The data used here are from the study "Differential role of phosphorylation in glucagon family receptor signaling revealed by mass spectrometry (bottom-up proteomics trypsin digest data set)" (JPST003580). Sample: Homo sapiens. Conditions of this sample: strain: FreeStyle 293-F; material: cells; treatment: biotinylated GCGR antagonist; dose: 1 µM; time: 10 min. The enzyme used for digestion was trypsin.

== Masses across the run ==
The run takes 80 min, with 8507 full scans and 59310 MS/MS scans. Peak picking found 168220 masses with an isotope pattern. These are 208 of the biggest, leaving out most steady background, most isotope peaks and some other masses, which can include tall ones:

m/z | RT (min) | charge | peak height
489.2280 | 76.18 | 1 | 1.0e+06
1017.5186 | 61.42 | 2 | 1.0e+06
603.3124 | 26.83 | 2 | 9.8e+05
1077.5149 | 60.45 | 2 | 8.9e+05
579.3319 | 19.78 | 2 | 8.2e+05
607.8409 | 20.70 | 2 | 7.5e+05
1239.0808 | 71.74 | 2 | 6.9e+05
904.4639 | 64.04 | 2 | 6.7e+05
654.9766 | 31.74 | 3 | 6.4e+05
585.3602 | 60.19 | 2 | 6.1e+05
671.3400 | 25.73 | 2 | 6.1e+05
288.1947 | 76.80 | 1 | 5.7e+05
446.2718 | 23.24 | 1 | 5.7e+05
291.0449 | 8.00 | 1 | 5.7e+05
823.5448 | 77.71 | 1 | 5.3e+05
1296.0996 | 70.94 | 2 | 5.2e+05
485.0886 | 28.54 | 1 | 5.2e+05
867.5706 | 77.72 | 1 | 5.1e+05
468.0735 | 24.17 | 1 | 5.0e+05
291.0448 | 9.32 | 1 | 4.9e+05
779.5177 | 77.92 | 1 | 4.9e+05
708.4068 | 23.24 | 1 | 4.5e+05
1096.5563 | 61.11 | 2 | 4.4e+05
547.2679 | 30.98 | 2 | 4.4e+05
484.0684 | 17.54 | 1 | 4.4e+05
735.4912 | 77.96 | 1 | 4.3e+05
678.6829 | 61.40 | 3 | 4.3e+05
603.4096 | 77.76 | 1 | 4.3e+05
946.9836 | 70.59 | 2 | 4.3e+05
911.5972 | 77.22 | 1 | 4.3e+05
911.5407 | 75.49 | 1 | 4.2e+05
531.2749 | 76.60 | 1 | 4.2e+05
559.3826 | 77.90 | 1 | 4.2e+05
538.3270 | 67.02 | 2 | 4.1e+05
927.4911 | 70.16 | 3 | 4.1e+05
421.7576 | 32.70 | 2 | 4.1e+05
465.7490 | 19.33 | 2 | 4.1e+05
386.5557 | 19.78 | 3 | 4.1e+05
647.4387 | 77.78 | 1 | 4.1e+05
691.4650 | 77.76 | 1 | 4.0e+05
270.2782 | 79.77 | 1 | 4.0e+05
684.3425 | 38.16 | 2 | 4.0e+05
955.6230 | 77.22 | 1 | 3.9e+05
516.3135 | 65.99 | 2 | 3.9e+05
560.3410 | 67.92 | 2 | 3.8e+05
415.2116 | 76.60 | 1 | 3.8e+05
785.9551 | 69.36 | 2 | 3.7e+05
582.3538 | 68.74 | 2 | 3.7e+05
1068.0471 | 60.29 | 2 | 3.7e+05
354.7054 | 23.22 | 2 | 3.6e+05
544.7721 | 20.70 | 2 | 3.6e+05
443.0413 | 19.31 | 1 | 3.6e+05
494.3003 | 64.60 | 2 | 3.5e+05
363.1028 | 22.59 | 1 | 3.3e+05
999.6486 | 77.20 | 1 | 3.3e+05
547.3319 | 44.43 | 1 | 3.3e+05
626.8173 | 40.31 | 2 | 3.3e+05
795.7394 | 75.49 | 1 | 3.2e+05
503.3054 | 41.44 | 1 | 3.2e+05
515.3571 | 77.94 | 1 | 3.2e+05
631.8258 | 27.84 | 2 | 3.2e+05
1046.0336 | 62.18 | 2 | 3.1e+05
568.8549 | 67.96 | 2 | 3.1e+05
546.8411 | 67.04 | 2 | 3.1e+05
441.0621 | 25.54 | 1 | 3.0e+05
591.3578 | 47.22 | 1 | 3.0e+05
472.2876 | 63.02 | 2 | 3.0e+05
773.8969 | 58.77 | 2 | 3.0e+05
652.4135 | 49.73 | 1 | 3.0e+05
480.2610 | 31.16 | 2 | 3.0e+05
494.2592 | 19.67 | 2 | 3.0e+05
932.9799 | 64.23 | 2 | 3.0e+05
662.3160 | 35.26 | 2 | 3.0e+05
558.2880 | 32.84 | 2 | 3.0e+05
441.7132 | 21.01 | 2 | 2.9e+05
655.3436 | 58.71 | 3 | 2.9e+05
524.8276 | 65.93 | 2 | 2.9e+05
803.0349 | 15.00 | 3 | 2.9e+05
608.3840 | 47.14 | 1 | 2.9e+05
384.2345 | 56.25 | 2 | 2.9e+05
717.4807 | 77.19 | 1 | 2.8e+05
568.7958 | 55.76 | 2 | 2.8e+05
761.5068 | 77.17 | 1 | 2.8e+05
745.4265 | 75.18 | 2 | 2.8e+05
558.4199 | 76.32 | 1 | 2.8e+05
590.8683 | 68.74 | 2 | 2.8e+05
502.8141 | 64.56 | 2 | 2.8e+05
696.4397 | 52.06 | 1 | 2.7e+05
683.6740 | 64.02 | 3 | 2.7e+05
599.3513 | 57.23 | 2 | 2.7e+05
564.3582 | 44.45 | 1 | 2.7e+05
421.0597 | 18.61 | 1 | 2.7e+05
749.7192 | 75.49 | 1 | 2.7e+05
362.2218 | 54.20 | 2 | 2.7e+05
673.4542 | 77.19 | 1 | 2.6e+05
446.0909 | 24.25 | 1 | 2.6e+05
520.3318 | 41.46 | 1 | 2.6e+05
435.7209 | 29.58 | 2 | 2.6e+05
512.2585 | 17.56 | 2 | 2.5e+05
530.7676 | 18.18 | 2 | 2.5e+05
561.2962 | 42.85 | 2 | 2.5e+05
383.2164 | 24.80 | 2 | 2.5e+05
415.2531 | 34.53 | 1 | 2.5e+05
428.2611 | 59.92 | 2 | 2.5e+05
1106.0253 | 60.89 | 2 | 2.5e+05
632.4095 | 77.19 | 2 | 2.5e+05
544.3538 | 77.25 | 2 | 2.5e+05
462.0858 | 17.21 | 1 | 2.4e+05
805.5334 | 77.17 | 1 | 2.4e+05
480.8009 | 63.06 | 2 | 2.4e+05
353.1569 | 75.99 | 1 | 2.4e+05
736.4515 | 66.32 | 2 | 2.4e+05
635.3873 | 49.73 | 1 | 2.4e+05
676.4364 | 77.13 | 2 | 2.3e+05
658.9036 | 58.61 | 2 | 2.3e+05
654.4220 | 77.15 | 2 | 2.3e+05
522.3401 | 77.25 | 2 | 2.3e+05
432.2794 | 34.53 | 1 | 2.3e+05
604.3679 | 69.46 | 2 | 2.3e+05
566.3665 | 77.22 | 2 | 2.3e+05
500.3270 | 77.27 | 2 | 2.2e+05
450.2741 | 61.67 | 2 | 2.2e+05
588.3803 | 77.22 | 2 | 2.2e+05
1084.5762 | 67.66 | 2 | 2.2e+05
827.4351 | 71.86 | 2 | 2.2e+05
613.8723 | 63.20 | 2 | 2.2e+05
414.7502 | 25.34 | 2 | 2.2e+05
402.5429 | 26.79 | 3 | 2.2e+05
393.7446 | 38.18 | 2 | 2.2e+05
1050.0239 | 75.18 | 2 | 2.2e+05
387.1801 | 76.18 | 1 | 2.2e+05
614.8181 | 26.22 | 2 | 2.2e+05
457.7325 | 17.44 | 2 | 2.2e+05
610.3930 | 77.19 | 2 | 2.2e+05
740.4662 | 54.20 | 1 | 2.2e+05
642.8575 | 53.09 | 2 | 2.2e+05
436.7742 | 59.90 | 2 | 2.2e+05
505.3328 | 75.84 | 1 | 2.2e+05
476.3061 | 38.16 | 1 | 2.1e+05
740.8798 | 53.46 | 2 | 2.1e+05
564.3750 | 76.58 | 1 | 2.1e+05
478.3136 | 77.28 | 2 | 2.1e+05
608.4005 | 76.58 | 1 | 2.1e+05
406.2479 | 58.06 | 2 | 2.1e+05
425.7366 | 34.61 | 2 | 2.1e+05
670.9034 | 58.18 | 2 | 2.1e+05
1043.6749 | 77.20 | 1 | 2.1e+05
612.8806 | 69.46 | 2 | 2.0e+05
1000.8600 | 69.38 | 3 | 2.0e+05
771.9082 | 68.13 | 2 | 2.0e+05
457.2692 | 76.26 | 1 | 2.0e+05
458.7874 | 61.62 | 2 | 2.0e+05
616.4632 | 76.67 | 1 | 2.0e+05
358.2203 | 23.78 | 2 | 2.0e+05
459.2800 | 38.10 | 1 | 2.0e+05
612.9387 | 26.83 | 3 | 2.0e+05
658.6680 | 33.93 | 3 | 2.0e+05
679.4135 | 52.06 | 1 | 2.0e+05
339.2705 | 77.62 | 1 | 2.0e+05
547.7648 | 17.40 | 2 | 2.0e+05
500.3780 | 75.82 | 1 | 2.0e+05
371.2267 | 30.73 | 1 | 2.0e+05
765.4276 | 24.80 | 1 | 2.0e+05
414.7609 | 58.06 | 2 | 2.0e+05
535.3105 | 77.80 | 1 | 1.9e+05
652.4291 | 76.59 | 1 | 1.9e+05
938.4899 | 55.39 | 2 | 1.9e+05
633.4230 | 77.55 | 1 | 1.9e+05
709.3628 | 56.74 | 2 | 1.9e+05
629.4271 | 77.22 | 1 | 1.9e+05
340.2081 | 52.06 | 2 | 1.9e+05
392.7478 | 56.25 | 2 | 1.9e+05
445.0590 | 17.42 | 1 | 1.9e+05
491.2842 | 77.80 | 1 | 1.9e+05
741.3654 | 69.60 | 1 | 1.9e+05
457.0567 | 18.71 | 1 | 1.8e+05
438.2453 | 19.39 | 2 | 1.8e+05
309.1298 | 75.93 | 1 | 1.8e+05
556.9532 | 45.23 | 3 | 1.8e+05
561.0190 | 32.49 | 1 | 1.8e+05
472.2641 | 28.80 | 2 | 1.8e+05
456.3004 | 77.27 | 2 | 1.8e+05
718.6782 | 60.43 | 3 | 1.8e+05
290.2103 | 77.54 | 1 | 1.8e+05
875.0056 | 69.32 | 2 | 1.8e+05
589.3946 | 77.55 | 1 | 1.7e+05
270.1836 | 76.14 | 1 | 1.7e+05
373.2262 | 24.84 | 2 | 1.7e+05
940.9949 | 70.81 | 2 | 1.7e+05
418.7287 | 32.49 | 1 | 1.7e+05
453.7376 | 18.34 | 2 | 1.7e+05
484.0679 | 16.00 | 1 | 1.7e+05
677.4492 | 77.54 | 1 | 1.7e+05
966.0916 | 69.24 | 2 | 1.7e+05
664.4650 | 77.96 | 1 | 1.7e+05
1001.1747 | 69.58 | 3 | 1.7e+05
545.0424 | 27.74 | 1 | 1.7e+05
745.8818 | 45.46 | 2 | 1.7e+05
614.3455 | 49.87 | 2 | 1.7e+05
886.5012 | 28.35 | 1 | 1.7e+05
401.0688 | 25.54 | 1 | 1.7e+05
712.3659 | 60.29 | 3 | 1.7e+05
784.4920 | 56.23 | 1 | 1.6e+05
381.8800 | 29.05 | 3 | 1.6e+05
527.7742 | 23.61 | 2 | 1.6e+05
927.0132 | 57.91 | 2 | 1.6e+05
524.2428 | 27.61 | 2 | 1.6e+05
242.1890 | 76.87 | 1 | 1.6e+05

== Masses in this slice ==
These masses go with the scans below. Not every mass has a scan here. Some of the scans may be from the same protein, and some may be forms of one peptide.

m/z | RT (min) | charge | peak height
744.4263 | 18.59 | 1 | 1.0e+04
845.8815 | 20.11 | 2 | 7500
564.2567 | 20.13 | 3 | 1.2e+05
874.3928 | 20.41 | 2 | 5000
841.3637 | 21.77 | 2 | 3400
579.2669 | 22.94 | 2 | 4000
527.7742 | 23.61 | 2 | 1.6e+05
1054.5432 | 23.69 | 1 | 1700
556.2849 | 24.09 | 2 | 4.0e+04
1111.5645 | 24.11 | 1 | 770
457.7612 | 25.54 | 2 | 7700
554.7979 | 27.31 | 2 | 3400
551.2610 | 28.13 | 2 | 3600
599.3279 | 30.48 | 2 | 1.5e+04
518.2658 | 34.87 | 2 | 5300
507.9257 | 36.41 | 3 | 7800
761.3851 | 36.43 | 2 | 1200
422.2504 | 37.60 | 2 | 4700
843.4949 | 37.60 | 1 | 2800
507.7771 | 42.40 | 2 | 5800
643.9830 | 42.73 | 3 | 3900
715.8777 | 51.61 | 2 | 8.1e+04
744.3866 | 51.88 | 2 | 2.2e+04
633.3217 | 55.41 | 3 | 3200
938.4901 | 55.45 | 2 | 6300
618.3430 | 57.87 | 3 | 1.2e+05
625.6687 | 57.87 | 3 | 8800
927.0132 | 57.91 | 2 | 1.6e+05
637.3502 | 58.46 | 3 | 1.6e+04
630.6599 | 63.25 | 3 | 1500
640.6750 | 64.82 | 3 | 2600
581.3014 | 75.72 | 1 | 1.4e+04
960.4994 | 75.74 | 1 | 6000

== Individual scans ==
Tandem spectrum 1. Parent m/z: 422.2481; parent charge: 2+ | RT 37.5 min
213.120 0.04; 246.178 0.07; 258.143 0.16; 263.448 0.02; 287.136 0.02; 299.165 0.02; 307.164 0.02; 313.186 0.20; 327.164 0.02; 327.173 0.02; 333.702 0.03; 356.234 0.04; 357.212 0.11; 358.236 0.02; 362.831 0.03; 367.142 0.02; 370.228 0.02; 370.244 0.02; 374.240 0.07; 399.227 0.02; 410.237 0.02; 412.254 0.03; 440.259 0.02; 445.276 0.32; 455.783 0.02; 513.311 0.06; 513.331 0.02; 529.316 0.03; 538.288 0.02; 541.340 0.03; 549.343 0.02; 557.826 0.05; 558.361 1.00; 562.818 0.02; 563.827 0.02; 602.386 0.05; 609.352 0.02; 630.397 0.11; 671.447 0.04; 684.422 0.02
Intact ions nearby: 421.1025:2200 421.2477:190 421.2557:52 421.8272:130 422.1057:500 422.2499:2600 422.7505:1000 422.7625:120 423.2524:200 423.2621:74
Possible identities:
1. (cam)-DILAQVK, probability 85%
From: Insulin-like growth factor 2 mRNA-binding protein 1 (IGF2BP1, Q9NZI8) (or a close relative)
Ion assignments: 558.361 (y5); 445.276 (y4); 313.186 (internal LAQ); 258.143 (a2); 357.212 (y3-NH3); 374.240 (y3); 246.178 (y2); 671.447 (y6); 412.254 (internal LAQV); 541.340 (y5-NH3); 399.227 (b3)

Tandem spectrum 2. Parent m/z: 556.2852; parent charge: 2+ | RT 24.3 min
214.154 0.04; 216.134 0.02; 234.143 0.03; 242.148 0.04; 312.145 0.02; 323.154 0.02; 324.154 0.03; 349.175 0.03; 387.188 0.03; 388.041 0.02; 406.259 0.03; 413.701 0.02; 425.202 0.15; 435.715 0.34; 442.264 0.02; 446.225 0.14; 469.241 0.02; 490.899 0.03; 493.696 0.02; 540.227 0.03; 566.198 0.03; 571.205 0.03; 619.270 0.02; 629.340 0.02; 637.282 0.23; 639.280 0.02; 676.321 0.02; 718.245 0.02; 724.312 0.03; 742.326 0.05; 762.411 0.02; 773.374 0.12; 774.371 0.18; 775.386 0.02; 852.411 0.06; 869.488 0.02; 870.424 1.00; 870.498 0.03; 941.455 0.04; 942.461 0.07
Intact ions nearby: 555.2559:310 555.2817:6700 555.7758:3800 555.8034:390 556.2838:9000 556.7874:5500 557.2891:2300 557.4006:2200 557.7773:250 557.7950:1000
Possible identities:
1. (cam)-IAPPETPDSK, probability 85%
From: Insulin-like growth factor 2 mRNA-binding protein 1 (IGF2BP1, Q9NZI8)
Ion assignments: 870.424 (y8); 435.715 (y8^2); 637.282 (internal PPETPD); 425.202 (internal PPET); 446.225 (y4); 773.374 (y7); 852.411 (y8-H2O); 941.455 (y9); 242.148 (b2); 214.154 (a2); 387.188 (y7^2); 234.143 (y2); 349.175 (y3); 540.227 (internal PETPD); 324.154 (internal PPE); 216.134 (y2-H2O); 676.321 (y6)

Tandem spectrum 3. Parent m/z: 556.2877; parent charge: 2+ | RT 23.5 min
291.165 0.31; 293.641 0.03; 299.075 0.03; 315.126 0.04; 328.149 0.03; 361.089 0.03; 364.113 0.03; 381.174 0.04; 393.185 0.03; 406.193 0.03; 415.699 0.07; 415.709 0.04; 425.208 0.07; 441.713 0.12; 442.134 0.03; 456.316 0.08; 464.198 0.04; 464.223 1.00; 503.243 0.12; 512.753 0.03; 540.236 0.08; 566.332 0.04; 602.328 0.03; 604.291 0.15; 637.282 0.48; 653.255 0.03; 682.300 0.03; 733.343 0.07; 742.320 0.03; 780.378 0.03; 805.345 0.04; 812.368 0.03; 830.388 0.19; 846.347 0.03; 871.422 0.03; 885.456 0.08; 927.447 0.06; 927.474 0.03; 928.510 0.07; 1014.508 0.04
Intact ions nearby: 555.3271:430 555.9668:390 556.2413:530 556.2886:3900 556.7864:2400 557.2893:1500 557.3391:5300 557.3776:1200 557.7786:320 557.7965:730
Possible identities:
1. IAPPETPDSK(cam), probability 30%
2. IAPPETPD(cam)SK, probability 25%
From: Insulin-like growth factor 2 mRNA-binding protein 1 (IGF2BP1, Q9NZI8), if the peptide is right
Ion assignments, assuming the first: 464.223 (y8^2); 637.282 (internal PPETPD); 291.165 (y2); 830.388 (y7); 604.291 (y5); 503.243 (y4); 415.699 (y7^2); 733.343 (y6); 927.447 (y8); 812.368 (y7-H2O); 406.193 (y3); 293.641 (y5-H2O^2); 328.149 (internal PET)

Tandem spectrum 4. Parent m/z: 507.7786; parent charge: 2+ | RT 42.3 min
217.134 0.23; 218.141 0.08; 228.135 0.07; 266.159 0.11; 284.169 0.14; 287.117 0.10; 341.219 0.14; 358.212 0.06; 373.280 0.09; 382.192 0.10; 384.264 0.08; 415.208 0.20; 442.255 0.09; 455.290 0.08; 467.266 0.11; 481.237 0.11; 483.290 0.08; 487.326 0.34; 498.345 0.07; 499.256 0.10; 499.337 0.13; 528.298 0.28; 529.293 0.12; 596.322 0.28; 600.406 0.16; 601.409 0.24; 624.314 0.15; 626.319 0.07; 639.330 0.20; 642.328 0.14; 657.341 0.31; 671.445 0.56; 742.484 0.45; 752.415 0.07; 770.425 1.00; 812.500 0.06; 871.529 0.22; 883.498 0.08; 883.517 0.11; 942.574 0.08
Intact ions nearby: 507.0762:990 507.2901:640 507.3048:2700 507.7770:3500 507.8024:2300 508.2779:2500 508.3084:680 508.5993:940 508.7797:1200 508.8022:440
Possible identities:
1. MILEIMHK, probability 99%
From: Insulin-like growth factor 2 mRNA-binding protein 1 (IGF2BP1, Q9NZI8)
Ion assignments: 770.425 (y6); 657.341 (y5); 528.298 (y4); 217.134 (a2); 415.208 (y3); 639.330 (y5-H2O); 284.169 (y2); 266.159 (y2-H2O); 499.256 (parent-NH3^2); 442.255 (y7^2); 883.498 (y7); 752.415 (y6-H2O); 358.212 (b3)

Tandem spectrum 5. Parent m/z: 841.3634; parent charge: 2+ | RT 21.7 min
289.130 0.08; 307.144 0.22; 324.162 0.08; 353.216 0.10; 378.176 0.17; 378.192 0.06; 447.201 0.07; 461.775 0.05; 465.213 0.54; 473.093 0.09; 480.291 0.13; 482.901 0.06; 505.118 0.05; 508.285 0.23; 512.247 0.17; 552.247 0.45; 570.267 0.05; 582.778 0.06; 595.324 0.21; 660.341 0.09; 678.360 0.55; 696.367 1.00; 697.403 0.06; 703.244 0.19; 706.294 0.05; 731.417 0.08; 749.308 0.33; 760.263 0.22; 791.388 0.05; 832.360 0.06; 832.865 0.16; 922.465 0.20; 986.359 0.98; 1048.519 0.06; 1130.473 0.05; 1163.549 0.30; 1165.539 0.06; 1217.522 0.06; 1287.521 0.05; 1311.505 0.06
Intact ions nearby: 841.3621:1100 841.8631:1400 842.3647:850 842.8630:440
Possible identities:
1. AISVHSTPEGC(triox)SSAC(cam)K, probability 90%
From: Insulin-like growth factor 2 mRNA-binding protein 1 (IGF2BP1, Q9NZI8)
Ion assignments: 696.367 (b7); 986.359 (y9); 678.360 (b7-H2O); 465.213 (y4); 552.247 (y5); 749.308 (y14^2); 508.285 (b5); 760.263 (y7); 307.144 (y2); 595.324 (b6); 922.465 (b9); 703.244 (y6); 378.176 (y3); 832.865 (parent-NH3^2); 353.216 (b4-H2O); 447.201 (y4-H2O); 832.360 (parent-H2O^2); 1311.505 (y12); 1217.522 (b12); 1130.473 (b11)

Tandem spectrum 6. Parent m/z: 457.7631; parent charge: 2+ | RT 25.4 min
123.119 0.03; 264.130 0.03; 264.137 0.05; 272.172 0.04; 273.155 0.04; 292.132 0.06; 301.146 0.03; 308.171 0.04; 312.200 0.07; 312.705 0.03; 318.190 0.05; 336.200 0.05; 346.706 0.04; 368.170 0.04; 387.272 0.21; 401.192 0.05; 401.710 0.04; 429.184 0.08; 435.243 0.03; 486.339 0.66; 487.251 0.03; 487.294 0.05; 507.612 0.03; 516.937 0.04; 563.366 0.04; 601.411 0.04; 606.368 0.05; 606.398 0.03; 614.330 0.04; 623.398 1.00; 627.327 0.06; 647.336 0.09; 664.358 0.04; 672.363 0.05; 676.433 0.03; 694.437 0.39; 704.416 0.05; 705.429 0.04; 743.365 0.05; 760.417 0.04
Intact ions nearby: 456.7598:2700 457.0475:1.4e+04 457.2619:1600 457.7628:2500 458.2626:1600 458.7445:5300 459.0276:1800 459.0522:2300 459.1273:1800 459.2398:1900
Possible identities:
1. (cam)-YAHVVLR, probability 85%
From: Small ribosomal subunit protein uS13 (RPS18, P62269)
Ion assignments: 623.398 (y5); 486.339 (y4); 694.437 (y6); 387.272 (y3); 429.184 (b3); 312.200 (y5^2); 292.132 (b2); 627.327 (b5); 606.368 (y5-NH3); 336.200 (internal HVV); 264.137 (a2); 401.192 (a3); 308.171 (internal AHV)

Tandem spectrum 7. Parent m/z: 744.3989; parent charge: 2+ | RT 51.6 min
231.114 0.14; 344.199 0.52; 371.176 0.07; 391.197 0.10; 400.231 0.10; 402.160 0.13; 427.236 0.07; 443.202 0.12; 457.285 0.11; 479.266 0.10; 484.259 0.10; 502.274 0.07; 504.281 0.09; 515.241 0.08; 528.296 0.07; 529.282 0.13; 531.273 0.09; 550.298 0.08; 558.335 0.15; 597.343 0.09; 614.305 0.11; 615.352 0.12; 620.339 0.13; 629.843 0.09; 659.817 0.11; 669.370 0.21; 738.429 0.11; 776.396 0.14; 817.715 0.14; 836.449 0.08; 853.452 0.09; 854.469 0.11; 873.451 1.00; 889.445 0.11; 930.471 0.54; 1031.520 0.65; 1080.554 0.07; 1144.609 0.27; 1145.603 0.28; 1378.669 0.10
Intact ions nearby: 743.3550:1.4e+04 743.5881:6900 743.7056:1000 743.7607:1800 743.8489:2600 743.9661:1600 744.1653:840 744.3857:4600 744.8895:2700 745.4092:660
Possible identities: none found

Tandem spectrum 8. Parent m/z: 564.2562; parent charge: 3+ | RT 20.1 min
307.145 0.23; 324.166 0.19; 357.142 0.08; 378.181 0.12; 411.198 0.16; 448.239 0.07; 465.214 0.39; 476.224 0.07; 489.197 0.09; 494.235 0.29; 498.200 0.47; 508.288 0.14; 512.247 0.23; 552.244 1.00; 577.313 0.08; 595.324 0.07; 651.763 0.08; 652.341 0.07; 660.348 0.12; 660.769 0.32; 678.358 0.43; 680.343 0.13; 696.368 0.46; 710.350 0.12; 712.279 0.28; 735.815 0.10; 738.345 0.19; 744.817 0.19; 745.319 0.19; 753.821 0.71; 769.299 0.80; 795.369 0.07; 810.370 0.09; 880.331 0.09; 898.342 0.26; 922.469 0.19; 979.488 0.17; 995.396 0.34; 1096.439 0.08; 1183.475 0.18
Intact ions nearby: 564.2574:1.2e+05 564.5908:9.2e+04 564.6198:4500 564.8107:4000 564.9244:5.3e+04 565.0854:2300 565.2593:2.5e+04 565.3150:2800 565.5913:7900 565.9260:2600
Against scan 5, this peptide measures about 9.03 Da heavier. Shared peaks include that scan's b5, b6, b7, b9, y2, y3, y4 and y5. Moved by the same mass, divided by the ion's charge: that scan's y6 to 712.279, y7 to 769.299, y9 to 995.396, y14^2 to 753.821.
Possible identities:
1. AISVHSTPEGC(cam)SSAC(cam)K, probability 99%
From: Insulin-like growth factor 2 mRNA-binding protein 1 (IGF2BP1, Q9NZI8)
Ion assignments: 552.244 (y5); 769.299 (y7); 753.821 (y14^2); 498.200 (y9^2); 696.368 (b7); 678.358 (b7-H2O); 465.214 (y4); 995.396 (y9); 660.769 (y12^2); 712.279 (y6); 898.342 (y8); 307.145 (y2); 922.469 (b9); 745.319 (y14-NH3^2); 744.817 (y14-H2O^2); 324.166 (internal SVH); 1183.475 (y11); 979.488 (b10); 411.198 (internal SVHS); 508.288 (b5); 378.181 (y3); 810.370 (y15^2); 489.197 (y9-H2O^2); 880.331 (y8-H2O); 651.763 (y12-H2O^2); 1096.439 (y10); 577.313 (b6-H2O); 595.324 (b6)

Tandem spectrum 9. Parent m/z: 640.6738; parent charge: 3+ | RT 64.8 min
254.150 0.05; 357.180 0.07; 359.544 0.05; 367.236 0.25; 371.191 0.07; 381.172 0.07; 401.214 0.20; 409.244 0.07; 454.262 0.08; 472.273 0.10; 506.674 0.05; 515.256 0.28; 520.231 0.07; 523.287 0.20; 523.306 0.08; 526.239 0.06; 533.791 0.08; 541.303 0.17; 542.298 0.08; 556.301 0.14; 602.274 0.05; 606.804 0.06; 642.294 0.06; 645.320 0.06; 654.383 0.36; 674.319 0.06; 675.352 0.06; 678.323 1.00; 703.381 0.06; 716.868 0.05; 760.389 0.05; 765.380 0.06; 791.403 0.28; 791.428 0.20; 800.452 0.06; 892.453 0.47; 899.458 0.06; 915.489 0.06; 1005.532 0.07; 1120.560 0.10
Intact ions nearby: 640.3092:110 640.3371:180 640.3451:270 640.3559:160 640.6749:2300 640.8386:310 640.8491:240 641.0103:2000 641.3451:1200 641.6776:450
Possible identities:
1. (cam)-ITISSLQDLTLYNPER, probability 70%
From: Insulin-like growth factor 2 mRNA-binding protein 1 (IGF2BP1, Q9NZI8), if the peptide is right
Ion assignments: 678.323 (y5); 892.453 (y7); 654.383 (b6-H2O); 515.256 (y4); 791.403 (y6); 367.236 (b3-H2O); 401.214 (y3); 541.303 (b5-H2O); 1120.560 (y9); 472.273 (b4); 454.262 (b4-H2O); 1005.532 (y8); 915.489 (b8); 800.452 (b7); 254.150 (b2-H2O)

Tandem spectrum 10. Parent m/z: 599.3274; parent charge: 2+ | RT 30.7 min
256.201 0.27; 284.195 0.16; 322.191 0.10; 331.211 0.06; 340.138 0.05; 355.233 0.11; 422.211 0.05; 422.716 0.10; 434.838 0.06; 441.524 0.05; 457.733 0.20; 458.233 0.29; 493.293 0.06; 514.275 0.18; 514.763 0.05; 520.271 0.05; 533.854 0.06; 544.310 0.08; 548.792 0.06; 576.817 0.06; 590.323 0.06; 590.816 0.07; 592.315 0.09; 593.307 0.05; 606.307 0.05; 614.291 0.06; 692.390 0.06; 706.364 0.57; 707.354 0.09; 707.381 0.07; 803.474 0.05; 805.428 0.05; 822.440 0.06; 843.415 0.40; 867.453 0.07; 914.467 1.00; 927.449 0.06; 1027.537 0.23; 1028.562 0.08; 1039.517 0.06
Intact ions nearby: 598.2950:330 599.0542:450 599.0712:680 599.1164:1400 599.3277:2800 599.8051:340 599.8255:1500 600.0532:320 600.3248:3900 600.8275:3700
Possible identities:
1. (cam)-ILAHNNFVGR, probability 85%
From: Insulin-like growth factor 2 mRNA-binding protein 1 (IGF2BP1, Q9NZI8) (or a close relative)
Ion assignments: 914.467 (y8); 706.364 (y6); 843.415 (y7); 256.201 (a2); 1027.537 (y9); 457.733 (y8^2); 514.275 (y9^2); 284.195 (b2); 355.233 (b3); 592.315 (y5); 590.816 (parent-NH3^2); 867.453 (b7); 590.323 (parent-H2O^2); 331.211 (y3); 422.211 (y7^2)

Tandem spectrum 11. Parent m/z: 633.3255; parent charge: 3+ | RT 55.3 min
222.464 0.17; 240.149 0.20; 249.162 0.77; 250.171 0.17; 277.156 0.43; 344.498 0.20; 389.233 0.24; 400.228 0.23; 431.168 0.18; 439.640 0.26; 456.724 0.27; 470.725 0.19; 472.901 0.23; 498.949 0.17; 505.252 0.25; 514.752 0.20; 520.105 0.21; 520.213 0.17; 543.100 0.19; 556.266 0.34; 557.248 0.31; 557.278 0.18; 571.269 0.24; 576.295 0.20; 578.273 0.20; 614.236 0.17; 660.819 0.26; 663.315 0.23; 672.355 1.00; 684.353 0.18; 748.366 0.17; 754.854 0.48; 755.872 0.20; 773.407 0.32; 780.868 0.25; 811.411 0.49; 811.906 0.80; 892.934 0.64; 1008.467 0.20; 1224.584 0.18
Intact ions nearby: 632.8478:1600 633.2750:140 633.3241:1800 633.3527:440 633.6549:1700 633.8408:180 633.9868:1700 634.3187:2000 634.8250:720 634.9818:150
Possible identities:
1. LYIGNLNESVTPADLEK plus a sodium ion in place of a proton (+21.982 Da), site not determined, probability 40%
From: Insulin-like growth factor 2 mRNA-binding protein 1 (IGF2BP1, Q9NZI8), if the peptide is right
Ion assignments: 672.355 (y6); 811.906 (y15^2+i); 249.162 (a2); 892.934 (y16^2); 811.411 (y15^2); 754.854 (y14^2); 277.156 (b2); 773.407 (y7); 660.819 (y12-NH3^2); 389.233 (y3); 1008.467 (b9-H2O); 1224.584 (y11)

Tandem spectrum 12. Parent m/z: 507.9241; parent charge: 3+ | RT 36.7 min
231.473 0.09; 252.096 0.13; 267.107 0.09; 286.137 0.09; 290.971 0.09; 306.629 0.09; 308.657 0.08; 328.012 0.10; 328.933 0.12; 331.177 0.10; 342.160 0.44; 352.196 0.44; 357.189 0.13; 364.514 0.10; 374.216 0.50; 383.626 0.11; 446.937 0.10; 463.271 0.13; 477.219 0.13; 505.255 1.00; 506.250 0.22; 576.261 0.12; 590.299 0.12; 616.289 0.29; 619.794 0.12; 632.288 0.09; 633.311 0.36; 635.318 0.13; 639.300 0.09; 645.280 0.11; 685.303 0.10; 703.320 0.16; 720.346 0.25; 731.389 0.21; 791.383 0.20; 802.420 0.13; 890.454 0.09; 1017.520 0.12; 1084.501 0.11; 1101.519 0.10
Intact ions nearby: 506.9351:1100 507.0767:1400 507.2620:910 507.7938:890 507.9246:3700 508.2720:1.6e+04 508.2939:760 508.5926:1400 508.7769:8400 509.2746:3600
Possible identities:
1. IIGHFYASQMAQR, probability 99%
From: Insulin-like growth factor 2 mRNA-binding protein 1 (IGF2BP1, Q9NZI8)
Ion assignments: 505.255 (y4); 374.216 (y3); 633.311 (y5); 616.289 (y5-NH3); 720.346 (y6); 731.389 (b6); 791.383 (y7); 703.320 (y6-NH3); 802.420 (b7); 357.189 (y3-NH3); 619.794 (y10^2); 1017.520 (b9); 1084.501 (y9-NH3); 1101.519 (y9); 639.300 (y11-H2O^2)

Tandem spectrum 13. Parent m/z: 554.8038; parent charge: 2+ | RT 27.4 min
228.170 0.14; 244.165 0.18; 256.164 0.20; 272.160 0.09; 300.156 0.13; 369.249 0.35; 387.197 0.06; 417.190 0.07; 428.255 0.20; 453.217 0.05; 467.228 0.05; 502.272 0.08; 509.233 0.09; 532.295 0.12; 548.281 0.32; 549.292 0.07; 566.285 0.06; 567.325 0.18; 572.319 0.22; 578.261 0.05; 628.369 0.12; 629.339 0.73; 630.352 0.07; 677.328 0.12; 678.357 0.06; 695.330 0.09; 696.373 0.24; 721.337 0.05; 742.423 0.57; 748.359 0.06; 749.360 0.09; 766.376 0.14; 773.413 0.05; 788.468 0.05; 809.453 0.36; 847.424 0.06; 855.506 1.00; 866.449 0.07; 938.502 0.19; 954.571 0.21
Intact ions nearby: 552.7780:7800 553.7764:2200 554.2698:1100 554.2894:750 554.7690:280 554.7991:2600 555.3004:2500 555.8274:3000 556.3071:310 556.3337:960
Possible identities:
1. (cam)-LEIEHSVPK, probability 85%
From: Insulin-like growth factor 2 mRNA-binding protein 1 (IGF2BP1, Q9NZI8)
Ion assignments: 809.453 (y7); 696.373 (y6); 938.502 (y8); 567.325 (y5); 244.165 (y2); 766.376 (b6); 300.156 (b2); 272.160 (a2); 748.359 (b6-H2O); 678.357 (y6-H2O); 847.424 (b7-H2O); 467.228 (internal IEHS)

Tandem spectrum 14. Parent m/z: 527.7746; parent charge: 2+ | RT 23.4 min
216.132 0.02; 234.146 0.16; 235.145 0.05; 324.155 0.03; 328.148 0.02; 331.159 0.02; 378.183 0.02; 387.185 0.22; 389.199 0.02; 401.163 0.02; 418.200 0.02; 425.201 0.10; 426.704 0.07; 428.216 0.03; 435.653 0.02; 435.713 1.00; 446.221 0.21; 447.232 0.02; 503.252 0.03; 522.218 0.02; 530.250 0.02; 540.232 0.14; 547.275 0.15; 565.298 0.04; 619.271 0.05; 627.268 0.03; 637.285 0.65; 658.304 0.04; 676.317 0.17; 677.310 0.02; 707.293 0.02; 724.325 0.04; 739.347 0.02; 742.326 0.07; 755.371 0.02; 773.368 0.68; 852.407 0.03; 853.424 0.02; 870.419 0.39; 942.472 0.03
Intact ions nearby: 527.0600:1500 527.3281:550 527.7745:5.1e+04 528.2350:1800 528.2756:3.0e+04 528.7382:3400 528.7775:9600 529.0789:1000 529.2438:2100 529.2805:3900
Against scan 2, the neutral mass is about 57.02 Da lighter. The peaks in common include scan 2's y2, y4, y6, y7, y7^2, y8 and y8^2.
Possible identities:
1. IAPPETPDSK, probability 99%
From: Insulin-like growth factor 2 mRNA-binding protein 1 (IGF2BP1, Q9NZI8)
Ion assignments: 435.713 (y8^2); 773.368 (y7); 637.285 (internal PPETPD); 870.419 (y8); 387.185 (y7^2); 446.221 (y4); 676.317 (y6); 234.146 (y2); 547.275 (y5); 540.232 (internal PETPD); 425.201 (internal PPET); 426.704 (y8-H2O^2); 658.304 (y6-H2O); 428.216 (y4-H2O); 852.407 (y8-H2O); 324.155 (internal PPE); 378.183 (y7-H2O^2); 755.371 (y7-H2O); 328.148 (internal PET); 530.250 (y5-NH3); 216.132 (y2-H2O); 331.159 (y3-H2O)

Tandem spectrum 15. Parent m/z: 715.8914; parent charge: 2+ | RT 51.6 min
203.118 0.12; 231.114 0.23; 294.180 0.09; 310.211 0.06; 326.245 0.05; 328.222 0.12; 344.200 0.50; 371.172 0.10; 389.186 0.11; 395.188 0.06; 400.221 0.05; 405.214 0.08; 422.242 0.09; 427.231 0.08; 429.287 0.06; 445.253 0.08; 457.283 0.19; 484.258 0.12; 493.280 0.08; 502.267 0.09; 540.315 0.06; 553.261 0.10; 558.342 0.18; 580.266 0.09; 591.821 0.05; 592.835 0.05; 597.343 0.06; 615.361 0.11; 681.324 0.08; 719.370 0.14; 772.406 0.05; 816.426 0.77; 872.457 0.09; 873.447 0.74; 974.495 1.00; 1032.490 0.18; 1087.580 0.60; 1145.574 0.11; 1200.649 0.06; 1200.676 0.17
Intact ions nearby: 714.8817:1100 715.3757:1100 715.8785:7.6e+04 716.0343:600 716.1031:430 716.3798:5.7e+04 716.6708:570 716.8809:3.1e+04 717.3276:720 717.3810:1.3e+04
Possible identities:
1. MVIITGPPEAQFK, probability 99%
From: Insulin-like growth factor 2 mRNA-binding protein 1 (IGF2BP1, Q9NZI8) (or a close relative)
Ion assignments: 974.495 (y9); 816.426 (y7); 873.447 (y8); 1087.580 (y10); 344.200 (b3); 231.114 (b2); 457.283 (b4); 558.342 (b5); 719.370 (y6); 328.222 (internal IIT); 203.118 (a2); 615.361 (b6); 422.242 (y3); 294.180 (y2); 405.214 (y3-NH3); 493.280 (y4); 429.287 (a4); 1200.649 (y11); 310.211 (internal IIT-H2O); 597.343 (b6-H2O); 540.315 (b5-H2O); 326.245 (internal VII); 591.821 (y11-H2O^2)

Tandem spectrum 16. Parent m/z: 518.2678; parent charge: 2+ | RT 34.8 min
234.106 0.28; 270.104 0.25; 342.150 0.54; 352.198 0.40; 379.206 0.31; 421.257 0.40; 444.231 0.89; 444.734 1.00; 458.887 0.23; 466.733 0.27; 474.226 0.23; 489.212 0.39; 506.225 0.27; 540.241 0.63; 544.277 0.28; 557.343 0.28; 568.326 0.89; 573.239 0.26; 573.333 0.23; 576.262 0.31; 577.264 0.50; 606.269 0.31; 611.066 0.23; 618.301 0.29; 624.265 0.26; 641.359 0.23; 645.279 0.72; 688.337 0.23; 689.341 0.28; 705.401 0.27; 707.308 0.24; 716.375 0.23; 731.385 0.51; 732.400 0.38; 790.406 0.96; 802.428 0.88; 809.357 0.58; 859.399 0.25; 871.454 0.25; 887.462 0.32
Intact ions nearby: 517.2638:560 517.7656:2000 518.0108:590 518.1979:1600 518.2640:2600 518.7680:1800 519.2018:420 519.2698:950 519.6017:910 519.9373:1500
Possible identities:
1. IIGHFYASQ, probability 98%
From: Insulin-like growth factor 2 mRNA-binding protein 1 (IGF2BP1, Q9NZI8)
Ion assignments: 568.326 (b5); 802.428 (b7); 809.357 (y7); 731.385 (b6); 421.257 (b4); 234.106 (y2); 871.454 (b8-H2O)

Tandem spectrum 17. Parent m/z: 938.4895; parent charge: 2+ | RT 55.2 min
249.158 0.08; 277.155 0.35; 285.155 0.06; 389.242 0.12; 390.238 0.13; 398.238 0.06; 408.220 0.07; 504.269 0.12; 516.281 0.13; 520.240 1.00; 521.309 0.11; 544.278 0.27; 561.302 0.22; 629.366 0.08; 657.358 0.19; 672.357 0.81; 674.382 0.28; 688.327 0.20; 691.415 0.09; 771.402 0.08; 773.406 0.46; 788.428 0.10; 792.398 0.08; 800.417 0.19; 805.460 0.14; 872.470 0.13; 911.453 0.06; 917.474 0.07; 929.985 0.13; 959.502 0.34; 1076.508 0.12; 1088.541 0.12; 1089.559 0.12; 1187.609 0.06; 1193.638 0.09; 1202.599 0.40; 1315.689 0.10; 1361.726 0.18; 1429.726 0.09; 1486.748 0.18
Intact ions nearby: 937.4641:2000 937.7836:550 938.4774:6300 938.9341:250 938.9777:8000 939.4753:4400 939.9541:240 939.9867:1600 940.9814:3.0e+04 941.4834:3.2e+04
Possible identities:
1. LYIGNLNESVTPADLEK, probability 99%
From: Insulin-like growth factor 2 mRNA-binding protein 1 (IGF2BP1, Q9NZI8)
Ion assignments: 672.357 (y6); 773.406 (y7); 1202.599 (y11); 277.155 (b2); 959.502 (y9); 674.382 (b6); 544.278 (b5-NH3); 561.302 (b5); 657.358 (b6-NH3); 800.417 (y15^2); 1486.748 (y14); 872.470 (y8); 390.238 (b3); 929.985 (parent-NH3^2); 1088.541 (y10); 389.242 (y3); 504.269 (y4); 788.428 (b7); 1315.689 (y12); 1429.726 (y13); 771.402 (b7-NH3); 249.158 (a2); 917.474 (b8); 285.155 (internal IGN); 398.238 (internal IGNL); 1187.609 (b11-NH3)

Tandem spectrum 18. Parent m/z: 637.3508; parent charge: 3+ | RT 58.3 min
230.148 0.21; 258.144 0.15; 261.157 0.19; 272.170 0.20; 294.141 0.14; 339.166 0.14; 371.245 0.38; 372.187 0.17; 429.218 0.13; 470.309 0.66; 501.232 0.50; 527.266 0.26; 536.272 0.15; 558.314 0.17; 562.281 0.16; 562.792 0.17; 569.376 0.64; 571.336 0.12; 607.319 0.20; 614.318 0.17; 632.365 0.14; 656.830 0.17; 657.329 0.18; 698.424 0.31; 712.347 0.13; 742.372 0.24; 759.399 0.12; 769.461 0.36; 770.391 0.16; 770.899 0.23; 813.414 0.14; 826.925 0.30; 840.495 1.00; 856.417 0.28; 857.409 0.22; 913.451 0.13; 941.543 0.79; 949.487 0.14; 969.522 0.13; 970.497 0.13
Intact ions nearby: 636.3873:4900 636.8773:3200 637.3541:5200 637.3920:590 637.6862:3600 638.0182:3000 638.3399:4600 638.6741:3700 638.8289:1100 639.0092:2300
Possible identities:
1. (cam)-TVNELQNLTAAEVVVPR, probability 70%
From: Insulin-like growth factor 2 mRNA-binding protein 1 (IGF2BP1, Q9NZI8), if the peptide is right
Ion assignments: 840.495 (y8); 941.543 (y9); 470.309 (y4); 569.376 (y5); 501.232 (b4); 371.245 (y3); 769.461 (y7); 698.424 (y6); 856.417 (b7); 742.372 (b6); 230.148 (a2); 272.170 (y2); 614.318 (b5); 372.187 (b3); 258.144 (b2)

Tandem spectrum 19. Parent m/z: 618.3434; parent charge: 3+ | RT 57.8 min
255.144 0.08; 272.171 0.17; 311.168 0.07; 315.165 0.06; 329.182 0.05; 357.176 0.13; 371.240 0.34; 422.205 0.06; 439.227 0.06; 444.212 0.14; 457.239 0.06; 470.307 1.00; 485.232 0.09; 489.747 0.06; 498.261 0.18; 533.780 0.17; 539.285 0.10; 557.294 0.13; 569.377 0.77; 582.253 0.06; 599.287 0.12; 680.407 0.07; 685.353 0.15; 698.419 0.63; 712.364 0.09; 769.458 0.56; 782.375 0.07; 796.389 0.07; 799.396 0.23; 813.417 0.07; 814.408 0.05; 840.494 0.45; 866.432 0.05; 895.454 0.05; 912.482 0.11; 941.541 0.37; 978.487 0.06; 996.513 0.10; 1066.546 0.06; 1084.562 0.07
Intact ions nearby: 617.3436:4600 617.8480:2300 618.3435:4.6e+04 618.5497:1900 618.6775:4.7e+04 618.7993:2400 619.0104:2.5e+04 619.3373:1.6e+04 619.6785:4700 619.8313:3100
Possible identities:
1. TVNELQNLTAAEVVVPR, probability 99%
From: Insulin-like growth factor 2 mRNA-binding protein 1 (IGF2BP1, Q9NZI8)
Ion assignments: 470.307 (y4); 569.377 (y5); 698.419 (y6); 769.458 (y7); 840.494 (y8); 941.541 (y9); 371.240 (y3); 799.396 (b7); 272.171 (y2); 685.353 (b6); 444.212 (b4); 557.294 (b5); 357.176 (internal NEL); 912.482 (b8); 539.285 (b5-H2O); 485.232 (internal NELQ); 255.144 (y2-NH3); 680.407 (y6-H2O); 1084.562 (b10); 782.375 (b7-NH3); 457.239 (internal QNLT); 315.165 (b3); 1066.546 (b10-H2O); 329.182 (internal NLT); 895.454 (b8-NH3)

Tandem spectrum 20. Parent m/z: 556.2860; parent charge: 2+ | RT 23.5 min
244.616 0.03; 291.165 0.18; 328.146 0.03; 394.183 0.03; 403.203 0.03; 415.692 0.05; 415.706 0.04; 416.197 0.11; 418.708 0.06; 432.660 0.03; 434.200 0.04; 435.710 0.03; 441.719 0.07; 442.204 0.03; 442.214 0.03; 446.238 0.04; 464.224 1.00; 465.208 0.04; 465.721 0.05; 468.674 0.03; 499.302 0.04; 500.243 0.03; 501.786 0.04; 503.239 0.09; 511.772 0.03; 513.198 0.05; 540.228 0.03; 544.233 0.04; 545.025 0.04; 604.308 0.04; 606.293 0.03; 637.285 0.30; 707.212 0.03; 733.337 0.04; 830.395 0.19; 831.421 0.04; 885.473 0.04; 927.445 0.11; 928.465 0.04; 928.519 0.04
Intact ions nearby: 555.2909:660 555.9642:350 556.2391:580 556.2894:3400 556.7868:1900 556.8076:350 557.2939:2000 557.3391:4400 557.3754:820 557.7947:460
Possible identities:
1. IAPPETPD(cam)SK, probability 15%
2. IAPPETPDSK(cam), probability 15%
From: Insulin-like growth factor 2 mRNA-binding protein 1 (IGF2BP1, Q9NZI8), if the peptide is right
Ion assignments, assuming the first: 464.224 (y8^2); 830.395 (y7); 927.445 (y8); 503.239 (y4); 415.692 (y7^2); 733.337 (y6)

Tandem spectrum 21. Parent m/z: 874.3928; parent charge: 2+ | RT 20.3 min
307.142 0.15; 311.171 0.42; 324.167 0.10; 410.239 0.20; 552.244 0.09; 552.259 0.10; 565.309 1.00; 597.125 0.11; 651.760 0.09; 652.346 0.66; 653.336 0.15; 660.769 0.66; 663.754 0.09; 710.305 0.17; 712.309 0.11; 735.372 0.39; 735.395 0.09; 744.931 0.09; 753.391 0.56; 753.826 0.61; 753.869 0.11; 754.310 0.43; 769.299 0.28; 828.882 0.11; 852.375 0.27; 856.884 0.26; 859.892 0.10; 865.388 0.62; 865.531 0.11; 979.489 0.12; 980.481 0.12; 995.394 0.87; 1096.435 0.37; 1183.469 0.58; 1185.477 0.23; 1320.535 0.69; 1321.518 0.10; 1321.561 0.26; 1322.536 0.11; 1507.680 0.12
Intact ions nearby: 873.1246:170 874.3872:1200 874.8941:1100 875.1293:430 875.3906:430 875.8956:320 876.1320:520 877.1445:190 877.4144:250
Against scan 8, this peptide measures about 57.02 Da heavier. Shared peaks include scan 8's y2, y5, y7, y9, y10, y11, y12^2 and y14^2. Moved by the same mass: that scan's b5 to 565.309, b6 to 652.346, b7 to 753.391, b9 to 979.489.
Possible identities:
1. (cam)-AISVHSTPEGC(cam)SSAC(cam)K, probability 75%
From: Insulin-like growth factor 2 mRNA-binding protein 1 (IGF2BP1, Q9NZI8), if the peptide is right
Ion assignments: 565.309 (b5); 995.394 (y9); 1320.535 (y12); 652.346 (b6); 660.769 (y12^2); 865.388 (parent-H2O^2); 753.826 (y14^2); 1183.469 (y11); 753.391 (b7); 311.171 (b3-H2O); 735.372 (b7-H2O); 1096.435 (y10); 769.299 (y7); 410.239 (b4-H2O); 710.305 (y13^2); 307.142 (y2); 979.489 (b9); 712.309 (b14-H2O^2); 324.167 (internal SVH); 552.244 (y5); 651.760 (y12-H2O^2)

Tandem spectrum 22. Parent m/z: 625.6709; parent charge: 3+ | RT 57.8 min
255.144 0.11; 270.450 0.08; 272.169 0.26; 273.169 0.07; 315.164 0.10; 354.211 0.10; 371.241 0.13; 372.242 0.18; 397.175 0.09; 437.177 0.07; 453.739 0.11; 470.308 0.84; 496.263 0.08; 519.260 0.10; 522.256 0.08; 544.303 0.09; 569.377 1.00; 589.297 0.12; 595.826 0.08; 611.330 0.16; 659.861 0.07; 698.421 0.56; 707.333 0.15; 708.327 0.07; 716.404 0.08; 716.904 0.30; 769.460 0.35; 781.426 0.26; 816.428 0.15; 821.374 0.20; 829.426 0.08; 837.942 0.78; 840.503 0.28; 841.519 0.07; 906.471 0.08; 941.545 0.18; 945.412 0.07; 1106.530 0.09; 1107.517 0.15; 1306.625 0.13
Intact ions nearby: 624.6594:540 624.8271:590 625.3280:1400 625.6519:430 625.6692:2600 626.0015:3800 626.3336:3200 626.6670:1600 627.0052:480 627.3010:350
Possible identities: unassigned

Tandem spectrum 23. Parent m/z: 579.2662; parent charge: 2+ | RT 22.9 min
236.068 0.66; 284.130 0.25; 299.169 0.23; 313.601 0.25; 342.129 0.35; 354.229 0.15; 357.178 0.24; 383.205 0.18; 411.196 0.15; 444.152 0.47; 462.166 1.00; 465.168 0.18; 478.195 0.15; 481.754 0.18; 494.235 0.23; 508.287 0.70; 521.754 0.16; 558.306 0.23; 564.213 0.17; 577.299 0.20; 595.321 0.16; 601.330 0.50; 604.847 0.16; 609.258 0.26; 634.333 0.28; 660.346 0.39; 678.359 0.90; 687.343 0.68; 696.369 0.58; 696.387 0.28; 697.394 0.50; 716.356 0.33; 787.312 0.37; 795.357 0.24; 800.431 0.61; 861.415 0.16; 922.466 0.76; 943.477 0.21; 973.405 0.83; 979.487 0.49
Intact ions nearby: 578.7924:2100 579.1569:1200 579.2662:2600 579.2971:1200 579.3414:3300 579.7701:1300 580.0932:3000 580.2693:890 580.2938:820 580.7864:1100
Relative to scan 8, this peptide measures about 533.23 Da lighter. Shared peaks include scan 8's b5, b6, b7, b9 and b10. Shifted by that mass: scan 8's y7 to 236.068 (y2 here), y9 to 462.166 (y4 here).
Possible identities:
1. AISVHSTPEGC(cam), probability 99%
From: Insulin-like growth factor 2 mRNA-binding protein 1 (IGF2BP1, Q9NZI8)
Ion assignments: 462.166 (y4); 678.359 (b7-H2O); 973.405 (y9); 922.466 (b9); 508.287 (b5); 236.068 (y2); 696.369 (b7); 979.487 (b10); 444.152 (y4-H2O); 787.312 (y7); 595.321 (b6); 411.196 (internal SVHS)

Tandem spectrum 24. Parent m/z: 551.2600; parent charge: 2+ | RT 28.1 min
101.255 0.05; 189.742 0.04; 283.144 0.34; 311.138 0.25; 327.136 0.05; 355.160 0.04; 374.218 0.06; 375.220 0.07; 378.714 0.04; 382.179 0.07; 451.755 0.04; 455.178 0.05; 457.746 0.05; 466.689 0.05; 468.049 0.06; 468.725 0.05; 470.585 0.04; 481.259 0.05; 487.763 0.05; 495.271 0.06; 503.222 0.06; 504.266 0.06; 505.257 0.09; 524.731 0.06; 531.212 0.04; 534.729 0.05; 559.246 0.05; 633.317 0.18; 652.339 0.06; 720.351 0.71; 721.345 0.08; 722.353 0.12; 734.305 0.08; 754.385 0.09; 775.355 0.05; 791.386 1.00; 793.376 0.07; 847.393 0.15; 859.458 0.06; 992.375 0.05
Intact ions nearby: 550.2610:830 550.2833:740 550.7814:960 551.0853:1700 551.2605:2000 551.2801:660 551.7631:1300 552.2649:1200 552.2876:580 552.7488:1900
Relative to scan 12, the neutral mass is about 420.25 Da lighter. Recurring here: that scan's y3, y4, y5, y6 and y7. Moved by the same mass: that scan's b6 to 311.138 (b2 here), b7 to 382.179 (b3 here).
Possible identities:
1. FYASQMAQR, probability 99%
From: Insulin-like growth factor 2 mRNA-binding protein 1 (IGF2BP1, Q9NZI8)
Ion assignments: 791.386 (y7); 720.351 (y6); 283.144 (a2); 311.138 (b2); 633.317 (y5); 505.257 (y4); 382.179 (b3); 374.218 (y3); 468.725 (y8-H2O^2)

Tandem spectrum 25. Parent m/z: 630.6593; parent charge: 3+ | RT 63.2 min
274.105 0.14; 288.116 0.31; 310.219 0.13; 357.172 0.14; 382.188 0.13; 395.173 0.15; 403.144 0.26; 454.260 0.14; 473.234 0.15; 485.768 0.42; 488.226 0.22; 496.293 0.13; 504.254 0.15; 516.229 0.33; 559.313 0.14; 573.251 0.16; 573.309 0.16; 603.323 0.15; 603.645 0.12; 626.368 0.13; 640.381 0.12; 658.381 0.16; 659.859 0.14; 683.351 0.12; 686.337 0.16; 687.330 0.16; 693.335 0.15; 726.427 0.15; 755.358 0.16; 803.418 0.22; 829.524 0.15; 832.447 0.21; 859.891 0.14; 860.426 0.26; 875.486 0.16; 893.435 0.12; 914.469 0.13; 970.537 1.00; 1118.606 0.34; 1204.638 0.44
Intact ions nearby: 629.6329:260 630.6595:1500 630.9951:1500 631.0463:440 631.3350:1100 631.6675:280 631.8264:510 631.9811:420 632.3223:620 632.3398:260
Possible identities:
1. (cam)-IDASELSFPFHESILK, probability 40%
From: Lamina-associated polypeptide 2, isoform alpha (TMPO, P42166), if the peptide is right
Ion assignments: 970.537 (y8); 1204.638 (y10); 485.768 (y8^2); 860.426 (y15^2); 403.144 (internal DASE); 686.337 (b6); 755.358 (b7-H2O); 573.251 (b5); 726.427 (y6); 559.313 (y9^2); 274.105 (internal DAS); 357.172 (b3); 382.188 (internal PFH)

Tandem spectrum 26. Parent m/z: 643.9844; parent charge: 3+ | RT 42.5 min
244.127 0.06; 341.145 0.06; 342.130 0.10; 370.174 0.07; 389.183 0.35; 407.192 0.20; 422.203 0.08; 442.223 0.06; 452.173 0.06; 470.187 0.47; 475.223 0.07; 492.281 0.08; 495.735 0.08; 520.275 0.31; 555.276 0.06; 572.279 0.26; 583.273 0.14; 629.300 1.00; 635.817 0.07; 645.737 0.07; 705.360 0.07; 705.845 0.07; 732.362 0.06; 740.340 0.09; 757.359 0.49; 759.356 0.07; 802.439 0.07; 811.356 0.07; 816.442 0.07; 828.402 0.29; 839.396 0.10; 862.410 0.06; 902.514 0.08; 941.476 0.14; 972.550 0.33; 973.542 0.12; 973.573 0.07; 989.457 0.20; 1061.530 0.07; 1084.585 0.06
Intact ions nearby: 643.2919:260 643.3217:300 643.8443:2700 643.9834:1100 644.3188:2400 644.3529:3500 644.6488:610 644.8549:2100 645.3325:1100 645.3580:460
Possible identities:
1. (cam)-VSYIPDEQIAQGPENGR, probability 70%
From: Insulin-like growth factor 2 mRNA-binding protein 1 (IGF2BP1, Q9NZI8), if the peptide is right
Ion assignments: 629.300 (y6); 757.359 (y7); 470.187 (internal PDEQ); 389.183 (b3-H2O); 520.275 (b4); 828.402 (y8); 572.279 (y5); 989.457 (b8); 407.192 (b3); 941.476 (y9); 583.273 (internal PDEQI); 342.130 (internal PDE); 740.340 (y7-NH3); 492.281 (a4); 370.174 (y7-H2O^2); 811.356 (y8-NH3); 475.223 (y4); 705.845 (y13^2); 732.362 (b6); 341.145 (internal PEN); 244.127 (b2)

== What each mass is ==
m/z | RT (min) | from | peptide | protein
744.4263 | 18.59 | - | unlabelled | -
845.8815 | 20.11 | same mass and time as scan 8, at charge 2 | AISVHSTPEGC(cam)SSAC(cam)K | IGF2BP1
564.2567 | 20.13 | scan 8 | AISVHSTPEGC(cam)SSAC(cam)K | IGF2BP1
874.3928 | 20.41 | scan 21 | (cam)-AISVHSTPEGC(cam)SSAC(cam)K (uncertain) | IGF2BP1, if the peptide is right
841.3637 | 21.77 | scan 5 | AISVHSTPEGC(triox)SSAC(cam)K | IGF2BP1
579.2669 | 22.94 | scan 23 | AISVHSTPEGC(cam) | IGF2BP1
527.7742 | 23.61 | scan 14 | IAPPETPDSK | IGF2BP1
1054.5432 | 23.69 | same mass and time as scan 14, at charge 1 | IAPPETPDSK | IGF2BP1
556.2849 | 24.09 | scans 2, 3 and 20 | (cam)-IAPPETPDSK | IGF2BP1
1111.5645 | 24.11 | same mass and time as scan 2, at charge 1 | (cam)-IAPPETPDSK | IGF2BP1
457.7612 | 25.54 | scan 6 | (cam)-YAHVVLR | RPS18
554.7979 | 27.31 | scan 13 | (cam)-LEIEHSVPK | IGF2BP1
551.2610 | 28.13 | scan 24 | FYASQMAQR | IGF2BP1
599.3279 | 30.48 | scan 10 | (cam)-ILAHNNFVGR | IGF2BP1 (or a close relative)
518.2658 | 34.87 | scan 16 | IIGHFYASQ | IGF2BP1
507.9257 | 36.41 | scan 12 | IIGHFYASQMAQR | IGF2BP1
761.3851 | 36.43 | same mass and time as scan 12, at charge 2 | IIGHFYASQMAQR | IGF2BP1
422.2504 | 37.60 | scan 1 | (cam)-DILAQVK | IGF2BP1 (or a close relative)
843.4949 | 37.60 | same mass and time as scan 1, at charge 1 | (cam)-DILAQVK | IGF2BP1 (or a close relative)
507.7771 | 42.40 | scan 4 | MILEIMHK | IGF2BP1
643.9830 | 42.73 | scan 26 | (cam)-VSYIPDEQIAQGPENGR (uncertain) | IGF2BP1, if the peptide is right
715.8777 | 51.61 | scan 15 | MVIITGPPEAQFK | IGF2BP1 (or a close relative)
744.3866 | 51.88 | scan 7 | unlabelled | -
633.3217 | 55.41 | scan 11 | LYIGNLNESVTPADLEK and a sodium ion in place of a proton (+21.982 Da), position not fixed by the fragments (only a guess) | IGF2BP1, if the peptide is right
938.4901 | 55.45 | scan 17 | LYIGNLNESVTPADLEK | IGF2BP1
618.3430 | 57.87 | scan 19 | TVNELQNLTAAEVVVPR | IGF2BP1
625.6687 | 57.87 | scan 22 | unlabelled | -
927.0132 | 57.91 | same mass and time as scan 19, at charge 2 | TVNELQNLTAAEVVVPR | IGF2BP1
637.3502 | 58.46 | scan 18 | (cam)-TVNELQNLTAAEVVVPR (uncertain) | IGF2BP1, if the peptide is right
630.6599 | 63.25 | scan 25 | (cam)-IDASELSFPFHESILK (only a guess) | TMPO, if the peptide is right
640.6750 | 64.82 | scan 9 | (cam)-ITISSLQDLTLYNPER (uncertain) | IGF2BP1, if the peptide is right
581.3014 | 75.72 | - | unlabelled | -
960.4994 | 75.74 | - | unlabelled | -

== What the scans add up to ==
- Scans 1, 2, 4, 5, 8, 10, 12, 13, 14, 15, 16, 17, 19, 23 and 24: 13 peptides of Insulin-like growth factor 2 mRNA-binding protein 1 (IGF2BP1, Q9NZI8). These scans cover residues 4-20, 68-76, 243-266, 281-290, 441-450, 453-465, 509-525, 539-551 and 555-561 of its 577 residues. 3 of the peptides could also come from a close relative. Scans 3, 9, 11, 18, 20, 21 and 26 may belong here too.